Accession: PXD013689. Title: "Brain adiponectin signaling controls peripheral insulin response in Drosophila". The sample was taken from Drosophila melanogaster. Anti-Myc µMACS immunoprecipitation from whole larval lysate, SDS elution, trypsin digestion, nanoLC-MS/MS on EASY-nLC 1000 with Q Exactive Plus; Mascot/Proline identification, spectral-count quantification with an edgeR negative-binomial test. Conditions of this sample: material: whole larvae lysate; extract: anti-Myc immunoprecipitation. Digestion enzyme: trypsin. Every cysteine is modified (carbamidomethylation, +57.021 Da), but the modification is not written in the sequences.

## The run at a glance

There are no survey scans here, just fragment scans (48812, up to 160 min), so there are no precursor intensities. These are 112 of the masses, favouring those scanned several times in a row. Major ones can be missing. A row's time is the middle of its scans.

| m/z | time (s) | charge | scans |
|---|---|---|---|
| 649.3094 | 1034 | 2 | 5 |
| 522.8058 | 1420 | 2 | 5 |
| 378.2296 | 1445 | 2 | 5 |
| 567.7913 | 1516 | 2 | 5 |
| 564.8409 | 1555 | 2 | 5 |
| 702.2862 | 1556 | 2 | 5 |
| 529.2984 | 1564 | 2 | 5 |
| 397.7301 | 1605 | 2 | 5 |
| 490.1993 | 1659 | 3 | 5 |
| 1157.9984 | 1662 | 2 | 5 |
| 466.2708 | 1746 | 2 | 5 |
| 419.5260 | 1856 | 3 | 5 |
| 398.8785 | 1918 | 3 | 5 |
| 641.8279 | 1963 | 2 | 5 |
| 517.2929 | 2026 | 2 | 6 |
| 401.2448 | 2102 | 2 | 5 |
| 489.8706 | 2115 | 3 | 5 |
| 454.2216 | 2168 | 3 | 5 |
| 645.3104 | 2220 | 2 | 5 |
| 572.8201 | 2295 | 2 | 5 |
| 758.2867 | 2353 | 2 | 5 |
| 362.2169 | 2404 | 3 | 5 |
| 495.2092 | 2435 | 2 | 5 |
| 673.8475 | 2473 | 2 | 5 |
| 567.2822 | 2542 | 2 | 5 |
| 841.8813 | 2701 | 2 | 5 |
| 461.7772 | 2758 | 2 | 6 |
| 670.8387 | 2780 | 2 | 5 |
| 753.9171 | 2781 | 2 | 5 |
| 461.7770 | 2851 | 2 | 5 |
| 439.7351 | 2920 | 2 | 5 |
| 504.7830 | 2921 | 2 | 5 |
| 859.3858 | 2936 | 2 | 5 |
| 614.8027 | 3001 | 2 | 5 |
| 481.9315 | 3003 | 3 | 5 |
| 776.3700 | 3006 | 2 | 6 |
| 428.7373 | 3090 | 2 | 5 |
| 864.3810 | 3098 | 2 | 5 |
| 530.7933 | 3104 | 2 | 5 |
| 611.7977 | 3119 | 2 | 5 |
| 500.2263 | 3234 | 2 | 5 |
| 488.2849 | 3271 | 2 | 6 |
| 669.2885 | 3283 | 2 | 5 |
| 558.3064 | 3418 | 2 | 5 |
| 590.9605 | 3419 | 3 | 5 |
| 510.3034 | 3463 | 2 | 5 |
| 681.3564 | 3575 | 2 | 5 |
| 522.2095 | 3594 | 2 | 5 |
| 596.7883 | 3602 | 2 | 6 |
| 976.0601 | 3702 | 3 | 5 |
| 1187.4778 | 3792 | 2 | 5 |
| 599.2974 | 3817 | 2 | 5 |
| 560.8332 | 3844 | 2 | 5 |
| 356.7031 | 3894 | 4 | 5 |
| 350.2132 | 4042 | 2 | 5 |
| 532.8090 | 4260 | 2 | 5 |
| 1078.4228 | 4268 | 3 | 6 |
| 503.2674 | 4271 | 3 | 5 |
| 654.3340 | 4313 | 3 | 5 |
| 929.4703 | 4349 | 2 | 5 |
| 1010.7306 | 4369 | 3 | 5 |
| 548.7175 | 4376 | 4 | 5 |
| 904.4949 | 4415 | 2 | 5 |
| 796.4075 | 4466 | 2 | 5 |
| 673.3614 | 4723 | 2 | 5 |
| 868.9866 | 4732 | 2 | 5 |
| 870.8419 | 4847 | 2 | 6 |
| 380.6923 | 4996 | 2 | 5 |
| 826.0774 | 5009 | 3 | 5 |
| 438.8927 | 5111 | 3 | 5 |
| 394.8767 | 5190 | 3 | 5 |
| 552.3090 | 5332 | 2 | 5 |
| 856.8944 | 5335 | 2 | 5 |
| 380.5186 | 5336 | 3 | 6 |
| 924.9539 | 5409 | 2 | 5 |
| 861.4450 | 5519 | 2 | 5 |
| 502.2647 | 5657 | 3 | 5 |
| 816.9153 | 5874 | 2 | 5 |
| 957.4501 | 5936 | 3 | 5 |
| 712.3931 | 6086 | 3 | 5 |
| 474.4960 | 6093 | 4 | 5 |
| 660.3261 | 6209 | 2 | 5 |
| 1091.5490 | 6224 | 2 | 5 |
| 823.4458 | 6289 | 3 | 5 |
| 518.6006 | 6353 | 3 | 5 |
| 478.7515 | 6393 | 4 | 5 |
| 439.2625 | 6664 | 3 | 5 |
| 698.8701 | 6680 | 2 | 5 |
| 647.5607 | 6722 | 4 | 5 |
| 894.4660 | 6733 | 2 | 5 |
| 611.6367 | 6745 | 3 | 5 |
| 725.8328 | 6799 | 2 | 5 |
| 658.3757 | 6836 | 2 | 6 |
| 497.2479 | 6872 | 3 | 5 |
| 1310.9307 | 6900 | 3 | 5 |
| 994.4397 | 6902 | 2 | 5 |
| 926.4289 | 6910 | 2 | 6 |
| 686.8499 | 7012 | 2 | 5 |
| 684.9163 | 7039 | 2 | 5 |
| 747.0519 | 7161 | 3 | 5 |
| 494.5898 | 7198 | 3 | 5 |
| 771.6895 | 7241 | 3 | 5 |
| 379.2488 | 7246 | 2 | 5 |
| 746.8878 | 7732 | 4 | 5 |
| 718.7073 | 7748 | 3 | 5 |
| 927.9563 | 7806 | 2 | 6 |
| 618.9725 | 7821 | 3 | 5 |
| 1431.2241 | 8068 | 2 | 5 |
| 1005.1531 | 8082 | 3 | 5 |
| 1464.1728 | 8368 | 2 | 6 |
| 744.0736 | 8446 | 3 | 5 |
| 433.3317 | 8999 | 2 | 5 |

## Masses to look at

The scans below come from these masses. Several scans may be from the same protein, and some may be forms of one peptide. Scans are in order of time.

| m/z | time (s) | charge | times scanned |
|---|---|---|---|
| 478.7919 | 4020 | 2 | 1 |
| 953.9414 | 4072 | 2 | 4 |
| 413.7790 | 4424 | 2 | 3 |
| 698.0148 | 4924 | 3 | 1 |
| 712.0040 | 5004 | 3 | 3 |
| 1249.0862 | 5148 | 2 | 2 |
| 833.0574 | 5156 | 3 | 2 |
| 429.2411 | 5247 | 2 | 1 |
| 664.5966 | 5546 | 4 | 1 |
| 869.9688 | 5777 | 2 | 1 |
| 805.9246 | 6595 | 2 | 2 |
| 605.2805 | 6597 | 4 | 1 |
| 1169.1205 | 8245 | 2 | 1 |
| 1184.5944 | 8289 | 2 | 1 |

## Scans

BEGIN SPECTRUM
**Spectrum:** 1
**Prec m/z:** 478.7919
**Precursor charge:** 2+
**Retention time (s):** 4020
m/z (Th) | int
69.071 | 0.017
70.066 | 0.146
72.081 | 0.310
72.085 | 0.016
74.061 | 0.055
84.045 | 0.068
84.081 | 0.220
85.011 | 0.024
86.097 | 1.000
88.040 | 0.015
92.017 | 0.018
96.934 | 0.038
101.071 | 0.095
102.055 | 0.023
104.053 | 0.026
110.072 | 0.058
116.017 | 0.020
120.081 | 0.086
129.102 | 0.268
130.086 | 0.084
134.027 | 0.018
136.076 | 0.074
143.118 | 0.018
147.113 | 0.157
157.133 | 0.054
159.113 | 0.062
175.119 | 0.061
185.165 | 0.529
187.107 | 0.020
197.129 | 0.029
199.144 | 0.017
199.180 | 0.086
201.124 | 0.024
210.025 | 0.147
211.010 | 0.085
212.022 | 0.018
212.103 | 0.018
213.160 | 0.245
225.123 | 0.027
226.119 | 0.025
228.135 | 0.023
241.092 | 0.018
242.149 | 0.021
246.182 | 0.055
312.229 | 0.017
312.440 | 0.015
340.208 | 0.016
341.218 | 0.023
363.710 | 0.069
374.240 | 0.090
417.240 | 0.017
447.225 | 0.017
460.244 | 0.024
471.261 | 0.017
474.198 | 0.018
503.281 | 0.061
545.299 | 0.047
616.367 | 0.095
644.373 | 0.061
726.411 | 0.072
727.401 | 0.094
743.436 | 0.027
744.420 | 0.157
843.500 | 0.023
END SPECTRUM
Top candidate: IVQLEGAVK, 99%
From: RE40293p (CG7668, Q8SYR0)
Peak labels:
mz,ion
86.097,imm(L/I)
185.165,a2
72.081,imm(V)
129.102,y1-H2O
213.160,b2
84.081,imm(K-NH3)
147.113,y1
744.420,y7
101.071,imm(Q)
616.367,y6
727.401,y7-NH3
374.240,y4
130.086,y1-NH3
726.411,y7-H2O
363.710,y7-H2O++
84.045,imm(E-H2O)
503.281,y5
246.182,y2
341.218,b3
102.055,imm(E)
228.135,internal VQ
843.500,y8
242.149,internal QL

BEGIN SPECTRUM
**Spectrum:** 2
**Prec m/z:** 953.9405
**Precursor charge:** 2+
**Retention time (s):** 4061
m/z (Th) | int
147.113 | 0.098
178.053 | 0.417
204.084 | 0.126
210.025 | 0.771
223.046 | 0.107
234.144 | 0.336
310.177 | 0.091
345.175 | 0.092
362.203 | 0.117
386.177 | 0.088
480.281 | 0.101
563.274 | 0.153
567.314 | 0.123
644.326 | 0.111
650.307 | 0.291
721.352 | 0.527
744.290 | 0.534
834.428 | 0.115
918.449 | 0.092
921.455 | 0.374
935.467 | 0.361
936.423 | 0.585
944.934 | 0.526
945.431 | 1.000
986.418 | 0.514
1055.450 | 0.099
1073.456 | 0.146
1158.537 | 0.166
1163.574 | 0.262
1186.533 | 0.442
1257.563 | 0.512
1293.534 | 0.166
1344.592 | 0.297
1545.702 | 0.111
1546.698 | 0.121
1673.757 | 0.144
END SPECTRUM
Top candidate: NRDNEDLESIASSNQSK, 99%
From: ATP-binding cassette sub-family F member 1 (Dmel\CG1703, Q9VYW4)
Peak labels:
mz,ion
945.431,precursor-NH3++
744.290,b6
721.352,y7
944.934,precursor-H2O++
986.418,b8
1257.563,b11
1186.533,b10
921.455,y9
234.144,y2
1344.592,b12
650.307,y6
1163.574,y11
1158.537,a10
563.274,y5
1073.456,b9
1673.757,b15
1546.698,b14 iso1
362.203,y3
834.428,y8
1545.702,b14
1055.450,b9-H2O
147.113,y1
345.175,y3-NH3
386.177,b3

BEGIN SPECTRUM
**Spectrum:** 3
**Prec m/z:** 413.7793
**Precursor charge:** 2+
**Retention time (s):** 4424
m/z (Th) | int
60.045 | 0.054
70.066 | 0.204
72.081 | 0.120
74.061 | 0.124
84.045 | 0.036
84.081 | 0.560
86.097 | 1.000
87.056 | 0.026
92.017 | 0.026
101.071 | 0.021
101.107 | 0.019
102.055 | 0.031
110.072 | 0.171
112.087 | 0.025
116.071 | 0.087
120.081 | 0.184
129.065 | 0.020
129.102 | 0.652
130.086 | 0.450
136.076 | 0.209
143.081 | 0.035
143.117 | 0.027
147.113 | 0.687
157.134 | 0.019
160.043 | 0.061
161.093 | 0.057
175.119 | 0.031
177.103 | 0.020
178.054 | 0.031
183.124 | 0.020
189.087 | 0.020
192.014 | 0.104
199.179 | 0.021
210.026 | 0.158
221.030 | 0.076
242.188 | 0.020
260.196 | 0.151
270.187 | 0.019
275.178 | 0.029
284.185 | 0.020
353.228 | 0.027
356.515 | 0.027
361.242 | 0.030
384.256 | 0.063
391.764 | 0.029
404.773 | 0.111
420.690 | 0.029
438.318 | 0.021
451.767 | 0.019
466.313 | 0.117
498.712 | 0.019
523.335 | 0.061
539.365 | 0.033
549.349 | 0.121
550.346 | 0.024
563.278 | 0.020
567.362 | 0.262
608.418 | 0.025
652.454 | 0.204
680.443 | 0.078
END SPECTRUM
Top candidate: no peptide assigned

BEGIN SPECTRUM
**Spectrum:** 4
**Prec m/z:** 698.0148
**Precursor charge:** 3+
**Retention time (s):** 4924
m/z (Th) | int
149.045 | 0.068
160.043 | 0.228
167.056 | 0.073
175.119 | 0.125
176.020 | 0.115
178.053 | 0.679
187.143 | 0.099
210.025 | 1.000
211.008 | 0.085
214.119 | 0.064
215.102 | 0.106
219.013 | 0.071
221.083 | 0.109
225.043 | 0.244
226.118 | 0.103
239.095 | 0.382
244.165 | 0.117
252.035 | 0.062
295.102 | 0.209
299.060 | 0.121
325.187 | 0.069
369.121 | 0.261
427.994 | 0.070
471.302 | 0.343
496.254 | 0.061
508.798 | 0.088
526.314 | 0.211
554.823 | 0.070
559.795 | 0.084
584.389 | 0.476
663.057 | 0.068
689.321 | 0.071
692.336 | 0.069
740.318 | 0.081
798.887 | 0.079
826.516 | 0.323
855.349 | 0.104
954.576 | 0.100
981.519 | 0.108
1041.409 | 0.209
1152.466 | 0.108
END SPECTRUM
Top candidate: [Gln->pyro-Glu]-QQKQDEDEGPQELLARPK, 99%
From: ATP-binding cassette sub-family F member 1 (Dmel\CG1703, Q9VYW4)
Peak labels:
mz,ion
584.389,y5
471.302,y4
826.516,y7
526.314,y9++
1041.409,b9
244.165,y2
855.349,b7
954.576,y8
740.318,b6
798.887,y14++
554.823,y10++
692.336,precursor-NH3+++
496.254,b4

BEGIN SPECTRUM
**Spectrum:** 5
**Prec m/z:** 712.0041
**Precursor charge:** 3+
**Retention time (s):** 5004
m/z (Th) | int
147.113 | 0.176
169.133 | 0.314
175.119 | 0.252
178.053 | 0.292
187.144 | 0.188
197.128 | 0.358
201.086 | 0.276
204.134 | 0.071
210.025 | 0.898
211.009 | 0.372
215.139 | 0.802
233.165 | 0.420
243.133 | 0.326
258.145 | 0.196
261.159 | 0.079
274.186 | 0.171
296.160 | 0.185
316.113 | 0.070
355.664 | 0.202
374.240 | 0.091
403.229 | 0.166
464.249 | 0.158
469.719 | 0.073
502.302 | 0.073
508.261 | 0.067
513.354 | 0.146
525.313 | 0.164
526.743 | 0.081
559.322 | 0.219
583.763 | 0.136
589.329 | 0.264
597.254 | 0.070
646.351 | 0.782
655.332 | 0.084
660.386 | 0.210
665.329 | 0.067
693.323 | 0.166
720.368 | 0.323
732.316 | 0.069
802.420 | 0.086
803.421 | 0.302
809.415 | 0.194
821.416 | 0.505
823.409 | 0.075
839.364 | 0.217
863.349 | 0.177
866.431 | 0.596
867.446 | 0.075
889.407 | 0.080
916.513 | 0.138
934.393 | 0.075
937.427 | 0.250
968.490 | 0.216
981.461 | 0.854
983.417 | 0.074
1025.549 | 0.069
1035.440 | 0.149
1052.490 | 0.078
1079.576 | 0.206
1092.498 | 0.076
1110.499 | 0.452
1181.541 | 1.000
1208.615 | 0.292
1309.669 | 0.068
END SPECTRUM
Top candidate: KGGAGHSDLDNNFTMSQVQK, 99%
From: ATP-binding cassette sub-family F member 1 (Dmel\CG1703, Q9VYW4)
Peak labels:
mz,ion
821.416,y7
720.368,y6
803.421,y7-H2O
589.329,y5
937.427,y17-H2O++
968.490,y8
355.664,b8++
258.145,y2-NH3
147.113,y1
1035.440,b11-NH3
583.763,b12++
374.240,y3
526.743,b11++
1052.490,b11
823.409,b9
502.302,y4
469.719,b10++
508.261,b6

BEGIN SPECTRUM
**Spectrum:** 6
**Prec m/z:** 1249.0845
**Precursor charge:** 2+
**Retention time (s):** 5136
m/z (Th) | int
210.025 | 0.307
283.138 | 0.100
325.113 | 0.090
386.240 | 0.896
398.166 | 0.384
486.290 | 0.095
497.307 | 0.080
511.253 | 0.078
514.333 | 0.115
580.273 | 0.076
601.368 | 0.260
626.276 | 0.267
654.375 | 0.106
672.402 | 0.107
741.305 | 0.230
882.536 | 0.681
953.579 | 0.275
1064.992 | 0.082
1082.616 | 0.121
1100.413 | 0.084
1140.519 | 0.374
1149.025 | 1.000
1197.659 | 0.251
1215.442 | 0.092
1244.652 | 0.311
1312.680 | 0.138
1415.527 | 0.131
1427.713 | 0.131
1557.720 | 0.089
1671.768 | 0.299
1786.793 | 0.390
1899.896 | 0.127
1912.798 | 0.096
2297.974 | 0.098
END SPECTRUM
Top candidate: SLPANDLDDEDDDEAPLASKPAAK, 99%
From: ATP-binding cassette sub-family F member 1 (Dmel\CG1703, Q9VYW4)
Peak labels:
mz,ion
1149.025,y22++
386.240,y4
882.536,y9
1786.793,y17
398.166,internal PAND
1140.519,b22++
1671.768,y16
953.579,y10
626.276,internal PANDLD
601.368,y6
1197.659,y12
1312.680,y13
1415.527,b13
1427.713,y14
1899.896,y18
1082.616,y11
514.333,y5
672.402,y7
283.138,internal PAN
1064.992,y20++
497.307,y5-NH3
511.253,internal PANDL
580.273,b6-H2O

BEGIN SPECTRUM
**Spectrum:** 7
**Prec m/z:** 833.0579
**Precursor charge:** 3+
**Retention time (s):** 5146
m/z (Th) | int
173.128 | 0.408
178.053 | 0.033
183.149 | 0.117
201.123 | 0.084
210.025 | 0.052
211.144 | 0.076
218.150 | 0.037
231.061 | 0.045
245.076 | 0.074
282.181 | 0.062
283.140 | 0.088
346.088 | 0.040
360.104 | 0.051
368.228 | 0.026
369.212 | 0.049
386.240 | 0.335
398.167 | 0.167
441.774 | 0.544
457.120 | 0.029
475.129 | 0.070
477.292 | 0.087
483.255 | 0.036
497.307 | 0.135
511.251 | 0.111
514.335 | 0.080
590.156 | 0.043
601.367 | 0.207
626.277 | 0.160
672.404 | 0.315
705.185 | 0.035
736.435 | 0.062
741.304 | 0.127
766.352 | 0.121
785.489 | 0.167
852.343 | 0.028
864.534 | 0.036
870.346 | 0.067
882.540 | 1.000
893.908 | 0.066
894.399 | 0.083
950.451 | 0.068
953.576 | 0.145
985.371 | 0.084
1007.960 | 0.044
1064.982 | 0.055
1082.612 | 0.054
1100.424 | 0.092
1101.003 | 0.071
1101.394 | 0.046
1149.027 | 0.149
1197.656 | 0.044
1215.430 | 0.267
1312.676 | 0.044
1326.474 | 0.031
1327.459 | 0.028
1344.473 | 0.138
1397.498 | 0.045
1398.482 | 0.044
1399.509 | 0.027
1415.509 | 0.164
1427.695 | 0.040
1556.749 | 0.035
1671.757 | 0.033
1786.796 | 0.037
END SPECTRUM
Same neutral mass as scan 6, in a different charge state and at about the same time. Recurring here: that scan's y11, y12, y13, y14, y16, y17, y20++ and y22++.
Top candidate: SLPANDLDDEDDDEAPLASKPAAK, 99%
From: ATP-binding cassette sub-family F member 1 (Dmel\CG1703, Q9VYW4)
Peak labels:
mz,ion
882.540,y9
441.774,y9++
173.128,a2
386.240,y4
672.404,y7
601.367,y6
398.167,internal PAND
785.489,y8
626.277,internal PANDLD
1149.027,y22++
953.576,y10
497.307,y5-NH3
766.352,y22+++
183.149,internal LP-CO
511.251,internal PANDL
283.140,internal PAN
477.292,y10++
201.123,b2
514.335,y5
211.144,internal LP
245.076,internal DE
475.129,internal DDED
950.451,y18++
893.908,y17++
282.181,internal LPA
1064.982,y20++
1082.612,y11
360.104,internal DDE
369.212,b4
231.061,internal DD
1312.676,y13
1197.656,y12
1007.960,y19++
346.088,internal DDD
1427.695,y14
1786.796,y17
218.150,y2
864.534,y9-H2O
483.255,b5
1556.749,y15
1671.757,y16
368.228,y4-H2O

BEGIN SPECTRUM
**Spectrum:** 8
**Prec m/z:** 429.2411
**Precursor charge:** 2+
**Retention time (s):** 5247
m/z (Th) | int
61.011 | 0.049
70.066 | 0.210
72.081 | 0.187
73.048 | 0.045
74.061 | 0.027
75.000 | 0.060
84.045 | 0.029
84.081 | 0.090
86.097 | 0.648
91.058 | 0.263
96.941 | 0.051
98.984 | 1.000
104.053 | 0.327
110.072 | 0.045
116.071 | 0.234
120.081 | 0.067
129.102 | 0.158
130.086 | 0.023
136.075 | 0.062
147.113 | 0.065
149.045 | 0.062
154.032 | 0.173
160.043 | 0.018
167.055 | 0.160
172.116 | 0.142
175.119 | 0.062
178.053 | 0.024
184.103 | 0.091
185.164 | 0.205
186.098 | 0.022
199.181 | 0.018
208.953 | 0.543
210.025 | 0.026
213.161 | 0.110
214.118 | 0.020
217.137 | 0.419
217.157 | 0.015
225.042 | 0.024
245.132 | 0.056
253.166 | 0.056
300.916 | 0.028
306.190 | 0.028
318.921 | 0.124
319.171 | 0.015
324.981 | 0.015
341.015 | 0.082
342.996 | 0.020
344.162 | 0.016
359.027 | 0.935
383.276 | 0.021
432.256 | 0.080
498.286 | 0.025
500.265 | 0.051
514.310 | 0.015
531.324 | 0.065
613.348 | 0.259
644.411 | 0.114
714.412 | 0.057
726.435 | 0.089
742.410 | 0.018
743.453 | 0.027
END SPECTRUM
Top candidate: MLIRPMP, 99%
From: RE40293p (CG7668, Q8SYR0)
Peak labels:
mz,ion
86.097,imm(L/I)
217.137,a2
104.053,imm(M)
613.348,y5
116.071,y1
70.066,imm(P)
726.435,y6
714.412,a6
245.132,b2
500.265,y4
306.190,b5++
498.286,internal IRPM
383.276,internal LIR
742.410,b6
344.162,y3

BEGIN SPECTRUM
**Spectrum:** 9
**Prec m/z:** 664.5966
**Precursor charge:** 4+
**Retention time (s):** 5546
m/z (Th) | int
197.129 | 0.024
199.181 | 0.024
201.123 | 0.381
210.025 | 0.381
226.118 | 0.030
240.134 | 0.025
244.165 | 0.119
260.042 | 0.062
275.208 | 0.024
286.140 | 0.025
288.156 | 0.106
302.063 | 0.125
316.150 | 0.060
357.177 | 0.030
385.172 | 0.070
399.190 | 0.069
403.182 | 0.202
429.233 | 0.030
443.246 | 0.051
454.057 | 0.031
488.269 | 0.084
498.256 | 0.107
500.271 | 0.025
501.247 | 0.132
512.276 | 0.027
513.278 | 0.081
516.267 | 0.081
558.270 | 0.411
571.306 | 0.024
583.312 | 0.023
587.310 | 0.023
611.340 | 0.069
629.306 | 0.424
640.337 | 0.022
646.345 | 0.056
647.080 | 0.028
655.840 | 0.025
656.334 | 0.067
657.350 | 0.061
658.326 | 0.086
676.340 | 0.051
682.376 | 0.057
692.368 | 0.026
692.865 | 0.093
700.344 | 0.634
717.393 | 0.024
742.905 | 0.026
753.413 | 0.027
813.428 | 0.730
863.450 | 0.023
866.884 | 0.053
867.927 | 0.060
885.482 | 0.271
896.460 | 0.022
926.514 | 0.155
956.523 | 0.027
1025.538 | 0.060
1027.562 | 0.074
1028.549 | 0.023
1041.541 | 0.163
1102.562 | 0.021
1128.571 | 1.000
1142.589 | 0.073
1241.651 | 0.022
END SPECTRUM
Top candidate: not identified
A peptide near this m/z would explain some peaks: TVSDILAAGPCPK, charge 2, m/z 664.85; its peaks: b2 201.123, y2 244.165, b3 288.156, b4 403.182, y4 501.247, b5 516.267, y5 558.270, y6 629.306, y7 700.344, y8 813.428, y9 926.514, y10 1041.541, y11 1128.571

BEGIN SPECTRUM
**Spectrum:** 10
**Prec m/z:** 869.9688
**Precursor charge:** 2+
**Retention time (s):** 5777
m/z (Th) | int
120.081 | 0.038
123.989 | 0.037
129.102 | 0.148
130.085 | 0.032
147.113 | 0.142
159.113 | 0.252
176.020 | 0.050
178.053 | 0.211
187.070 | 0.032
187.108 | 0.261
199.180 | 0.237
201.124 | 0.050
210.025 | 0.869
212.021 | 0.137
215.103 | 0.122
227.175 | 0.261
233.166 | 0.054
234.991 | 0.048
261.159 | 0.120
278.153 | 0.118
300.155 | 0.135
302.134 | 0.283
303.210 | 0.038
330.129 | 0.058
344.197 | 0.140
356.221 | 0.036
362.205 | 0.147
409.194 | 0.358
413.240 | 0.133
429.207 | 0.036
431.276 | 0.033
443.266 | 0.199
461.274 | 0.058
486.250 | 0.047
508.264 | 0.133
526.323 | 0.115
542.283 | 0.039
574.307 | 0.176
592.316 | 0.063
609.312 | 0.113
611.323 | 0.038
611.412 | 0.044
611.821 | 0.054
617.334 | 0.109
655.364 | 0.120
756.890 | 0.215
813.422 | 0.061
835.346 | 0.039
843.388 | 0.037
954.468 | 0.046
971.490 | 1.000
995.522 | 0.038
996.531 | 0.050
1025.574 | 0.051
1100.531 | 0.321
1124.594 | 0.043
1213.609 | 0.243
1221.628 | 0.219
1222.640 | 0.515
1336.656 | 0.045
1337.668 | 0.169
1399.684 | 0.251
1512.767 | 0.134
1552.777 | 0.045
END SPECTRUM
Top candidate: LLLGELEPQEGEQRK, 99%
From: ATP-binding cassette sub-family F member 1 (Dmel\CG1703, Q9VYW4)
Peak labels:
mz,ion
971.490,y8
1100.531,y9
227.175,b2
1399.684,y12
1213.609,y10
199.180,a2
756.890,y13++
129.102,y1-H2O
147.113,y1
300.155,internal LGE
1512.767,y13
413.240,internal LLGE
526.323,b5
617.334,y5
813.422,y14++
486.250,y8++
954.468,y8-NH3
303.210,y2
429.207,y7-NH3++
431.276,y3
130.085,y1-NH3

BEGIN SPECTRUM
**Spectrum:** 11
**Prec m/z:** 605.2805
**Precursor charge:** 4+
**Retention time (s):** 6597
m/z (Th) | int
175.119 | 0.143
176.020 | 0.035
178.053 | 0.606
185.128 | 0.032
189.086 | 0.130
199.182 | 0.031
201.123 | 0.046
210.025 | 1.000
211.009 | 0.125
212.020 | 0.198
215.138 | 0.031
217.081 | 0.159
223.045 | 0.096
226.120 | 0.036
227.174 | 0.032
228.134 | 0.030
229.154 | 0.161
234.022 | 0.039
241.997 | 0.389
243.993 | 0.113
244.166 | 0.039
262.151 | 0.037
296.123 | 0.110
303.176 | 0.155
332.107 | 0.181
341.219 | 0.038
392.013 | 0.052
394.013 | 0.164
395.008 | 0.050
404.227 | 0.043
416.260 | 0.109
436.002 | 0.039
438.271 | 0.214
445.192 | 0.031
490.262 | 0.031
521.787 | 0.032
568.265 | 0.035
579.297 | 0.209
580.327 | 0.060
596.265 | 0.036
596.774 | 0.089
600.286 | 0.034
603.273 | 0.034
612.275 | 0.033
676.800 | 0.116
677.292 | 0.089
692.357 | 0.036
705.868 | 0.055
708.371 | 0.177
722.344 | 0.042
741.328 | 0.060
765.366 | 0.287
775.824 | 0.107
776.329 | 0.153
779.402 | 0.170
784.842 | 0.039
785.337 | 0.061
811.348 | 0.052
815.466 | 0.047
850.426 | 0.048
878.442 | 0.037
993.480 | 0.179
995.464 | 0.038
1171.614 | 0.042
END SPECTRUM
Top candidate: FDQHSGEHLTAEESAAEYLQR, 90%
From: ATP-binding cassette sub-family F member 1 (Dmel\CG1703, Q9VYW4)
Peak labels:
mz,ion
708.371,y5
779.402,y6
303.176,y2
776.329,b14-NH3++
175.119,y1
676.800,b12++
416.260,y3
775.824,b14-H2O++
785.337,b14++ iso1
741.328,b13++
811.348,b15-H2O++
850.426,y7
784.842,b14++
603.273,b11-H2O++
612.275,b11++

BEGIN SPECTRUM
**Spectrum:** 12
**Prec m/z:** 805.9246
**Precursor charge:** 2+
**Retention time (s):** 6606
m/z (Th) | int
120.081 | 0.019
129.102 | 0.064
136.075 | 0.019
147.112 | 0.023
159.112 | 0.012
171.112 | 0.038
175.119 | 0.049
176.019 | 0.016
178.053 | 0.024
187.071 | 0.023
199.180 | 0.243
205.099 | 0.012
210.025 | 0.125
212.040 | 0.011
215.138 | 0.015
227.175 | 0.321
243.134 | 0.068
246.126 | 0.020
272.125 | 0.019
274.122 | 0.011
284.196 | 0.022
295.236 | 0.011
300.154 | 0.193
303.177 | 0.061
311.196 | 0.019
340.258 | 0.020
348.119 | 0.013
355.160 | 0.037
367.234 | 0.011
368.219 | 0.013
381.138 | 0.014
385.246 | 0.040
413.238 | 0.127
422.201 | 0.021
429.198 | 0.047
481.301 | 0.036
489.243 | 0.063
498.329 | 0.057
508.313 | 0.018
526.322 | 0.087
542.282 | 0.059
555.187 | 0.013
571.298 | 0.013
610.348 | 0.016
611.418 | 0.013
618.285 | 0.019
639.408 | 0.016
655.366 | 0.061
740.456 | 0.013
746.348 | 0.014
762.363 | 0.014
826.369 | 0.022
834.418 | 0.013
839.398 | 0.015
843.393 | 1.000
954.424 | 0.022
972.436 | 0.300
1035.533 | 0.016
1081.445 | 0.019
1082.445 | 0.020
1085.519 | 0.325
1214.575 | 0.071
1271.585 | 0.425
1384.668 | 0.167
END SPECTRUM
Against scan 10, this peptide measures about 128.09 Da lighter. The peaks in common include scan 10's b2 and b5. Moved by the same mass, divided by the ion's charge: that scan's y2 to 175.119 (y1 here), y5 to 489.243 (y4 here), y8 to 843.393 (y7 here), y8++ to 422.201 (y7++ here), y9 to 972.436 (y8 here).
Top candidate: LLLGELEPQEGEQR, 99%
From: ATP-binding cassette sub-family F member 1 (Dmel\CG1703, Q9VYW4)
Peak labels:
mz,ion
843.393,y7
1271.585,y11
1085.519,y9
227.175,b2
972.436,y8
199.180,a2
300.154,internal LGE
1384.668,y12
413.238,internal LLGE
526.322,b5
243.134,internal EL
489.243,y4
303.177,y2
498.329,a5
175.119,y1
429.198,internal GELE
171.112,internal LG
355.160,internal EPQ
187.071,internal GE
826.369,y7-NH3
954.424,y8-H2O
284.196,internal LLG
422.201,y7++
340.258,b3
618.285,y5
508.313,b5-H2O
639.408,b6
215.138,internal EL-CO
746.348,y6

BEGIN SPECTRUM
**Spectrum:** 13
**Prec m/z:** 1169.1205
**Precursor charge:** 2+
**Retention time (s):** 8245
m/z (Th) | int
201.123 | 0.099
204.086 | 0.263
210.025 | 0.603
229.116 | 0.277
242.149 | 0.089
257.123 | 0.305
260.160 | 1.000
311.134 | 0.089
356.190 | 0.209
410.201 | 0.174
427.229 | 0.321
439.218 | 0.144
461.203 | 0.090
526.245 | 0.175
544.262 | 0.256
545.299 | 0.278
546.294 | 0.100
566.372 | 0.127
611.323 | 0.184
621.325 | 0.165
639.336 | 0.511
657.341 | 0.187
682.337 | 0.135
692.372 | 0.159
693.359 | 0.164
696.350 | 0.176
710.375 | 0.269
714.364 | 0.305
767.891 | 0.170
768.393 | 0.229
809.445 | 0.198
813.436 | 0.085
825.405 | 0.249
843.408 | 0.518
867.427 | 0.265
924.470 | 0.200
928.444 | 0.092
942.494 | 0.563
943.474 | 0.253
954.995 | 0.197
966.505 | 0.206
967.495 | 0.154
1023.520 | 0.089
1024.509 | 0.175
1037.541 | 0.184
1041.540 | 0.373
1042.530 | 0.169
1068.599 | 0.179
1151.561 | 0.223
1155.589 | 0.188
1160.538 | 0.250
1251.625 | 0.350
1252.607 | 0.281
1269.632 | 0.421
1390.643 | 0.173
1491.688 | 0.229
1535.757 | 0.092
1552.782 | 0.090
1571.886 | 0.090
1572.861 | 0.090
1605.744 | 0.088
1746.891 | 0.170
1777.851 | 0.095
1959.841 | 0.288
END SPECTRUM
Top candidate: EVLDSLGEVVNNPSVVANAAVLQ, 99%
From: ATP-binding cassette sub-family F member 1 (Dmel\CG1703, Q9VYW4)
Peak labels:
mz,ion
260.160,y2
843.408,b8
639.336,b6-H2O
1269.632,b12
1041.540,b10
1251.625,b12-H2O
427.229,internal VVNN
714.364,b7
257.123,internal ANA
1252.607,b12-NH3
229.116,b2
544.262,b5
825.405,b8-H2O
356.190,internal VANA
924.470,b9-H2O
1155.589,b11
657.341,b6
1068.599,y11
696.350,b7-H2O
526.245,b5-H2O
439.218,b4-H2O
201.123,a2
1535.757,b15-NH3
1552.782,b15
242.149,y2-H2O
1023.520,b10-H2O

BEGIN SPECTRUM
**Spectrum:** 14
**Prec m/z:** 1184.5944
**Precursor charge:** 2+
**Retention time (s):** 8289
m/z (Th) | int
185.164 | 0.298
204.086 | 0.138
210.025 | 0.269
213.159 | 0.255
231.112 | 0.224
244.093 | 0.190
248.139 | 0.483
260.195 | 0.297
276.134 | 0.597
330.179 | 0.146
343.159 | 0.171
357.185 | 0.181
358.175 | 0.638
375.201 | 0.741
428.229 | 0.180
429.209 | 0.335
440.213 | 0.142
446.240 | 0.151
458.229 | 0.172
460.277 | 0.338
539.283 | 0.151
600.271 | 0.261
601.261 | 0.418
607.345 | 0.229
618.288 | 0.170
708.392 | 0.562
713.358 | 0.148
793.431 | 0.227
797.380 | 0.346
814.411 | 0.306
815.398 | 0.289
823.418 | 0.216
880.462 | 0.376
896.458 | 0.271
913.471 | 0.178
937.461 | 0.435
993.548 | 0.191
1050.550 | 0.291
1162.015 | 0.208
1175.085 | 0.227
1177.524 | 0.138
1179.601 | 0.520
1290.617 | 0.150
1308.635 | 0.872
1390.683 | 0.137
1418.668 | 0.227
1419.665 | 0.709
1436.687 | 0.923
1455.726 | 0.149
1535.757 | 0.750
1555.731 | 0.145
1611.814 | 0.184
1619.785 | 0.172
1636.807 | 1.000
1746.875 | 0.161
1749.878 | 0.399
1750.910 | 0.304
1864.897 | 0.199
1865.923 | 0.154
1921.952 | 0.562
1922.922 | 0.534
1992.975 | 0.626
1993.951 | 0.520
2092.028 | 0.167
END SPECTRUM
Top candidate: QFVAGDLTVQEELNDTFAELK isolated at M+1, 99%
From: ATP-binding cassette sub-family F member 1 (Dmel\CG1703, Q9VYW4)
Peak labels:
mz,ion
1636.807,y14
1436.687,y12
1308.635,y11
1535.757,y13
375.201,b3
1419.665,y12-NH3
358.175,b3-NH3
1992.975,y18
276.134,b2
708.392,y6
1921.952,y17
1179.601,y10
248.139,a2
937.461,y8
601.261,b6-NH3
1749.878,y15
460.277,y4
429.209,b4-NH3
814.411,b8-H2O
260.195,y2
1050.550,y9
815.398,b8-NH3
600.271,b6-H2O
607.345,y5
1418.668,y12-H2O
1175.085,precursor-H2O++
823.418,y7
1864.897,y16
244.093,internal AGD
428.229,b4-H2O
913.471,b9-H2O
1619.785,y14-NH3
343.159,internal LND
618.288,b6
2092.028,y19
446.240,b4
1290.617,y11-H2O
713.358,b7-H2O

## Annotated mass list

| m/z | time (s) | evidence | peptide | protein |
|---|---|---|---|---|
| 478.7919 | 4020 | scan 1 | IVQLEGAVK | RE40293p (Q8SYR0) |
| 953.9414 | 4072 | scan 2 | NRDNEDLESIASSNQSK | ATP-binding cassette sub-family F member 1 (Q9VYW4) |
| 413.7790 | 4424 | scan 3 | no label | - |
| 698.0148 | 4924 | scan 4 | [Gln->pyro-Glu]-QQKQDEDEGPQELLARPK | ATP-binding cassette sub-family F member 1 (Q9VYW4) |
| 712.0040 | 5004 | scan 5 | KGGAGHSDLDNNFTMSQVQK | ATP-binding cassette sub-family F member 1 (Q9VYW4) |
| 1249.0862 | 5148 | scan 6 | SLPANDLDDEDDDEAPLASKPAAK | ATP-binding cassette sub-family F member 1 (Q9VYW4) |
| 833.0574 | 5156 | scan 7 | SLPANDLDDEDDDEAPLASKPAAK | ATP-binding cassette sub-family F member 1 (Q9VYW4) |
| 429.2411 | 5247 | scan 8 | MLIRPMP | RE40293p (Q8SYR0) |
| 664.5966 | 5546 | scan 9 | no label | - |
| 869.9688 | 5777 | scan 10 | LLLGELEPQEGEQRK | ATP-binding cassette sub-family F member 1 (Q9VYW4) |
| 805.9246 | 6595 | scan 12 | LLLGELEPQEGEQR | ATP-binding cassette sub-family F member 1 (Q9VYW4) |
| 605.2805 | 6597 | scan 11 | FDQHSGEHLTAEESAAEYLQR | ATP-binding cassette sub-family F member 1 (Q9VYW4) |
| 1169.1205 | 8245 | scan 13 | EVLDSLGEVVNNPSVVANAAVLQ | ATP-binding cassette sub-family F member 1 (Q9VYW4) |
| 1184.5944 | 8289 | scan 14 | QFVAGDLTVQEELNDTFAELK isolated at M+1 | ATP-binding cassette sub-family F member 1 (Q9VYW4) |

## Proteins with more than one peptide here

- Scans 1 and 8: 2 peptides of RE40293p (CG7668, Q8SYR0). These scans cover residues 191-199 and 416-422 of its 422 residues.
- Scans 2, 4, 5, 6, 7, 10, 11, 12, 13 and 14: 9 peptides of ATP-binding cassette sub-family F member 1 (Dmel\CG1703, Q9VYW4). These scans cover residues 55-71, 102-125, 319-338, 448-468, 638-655, 719-733, 742-762 and 879-901 of its 901 residues.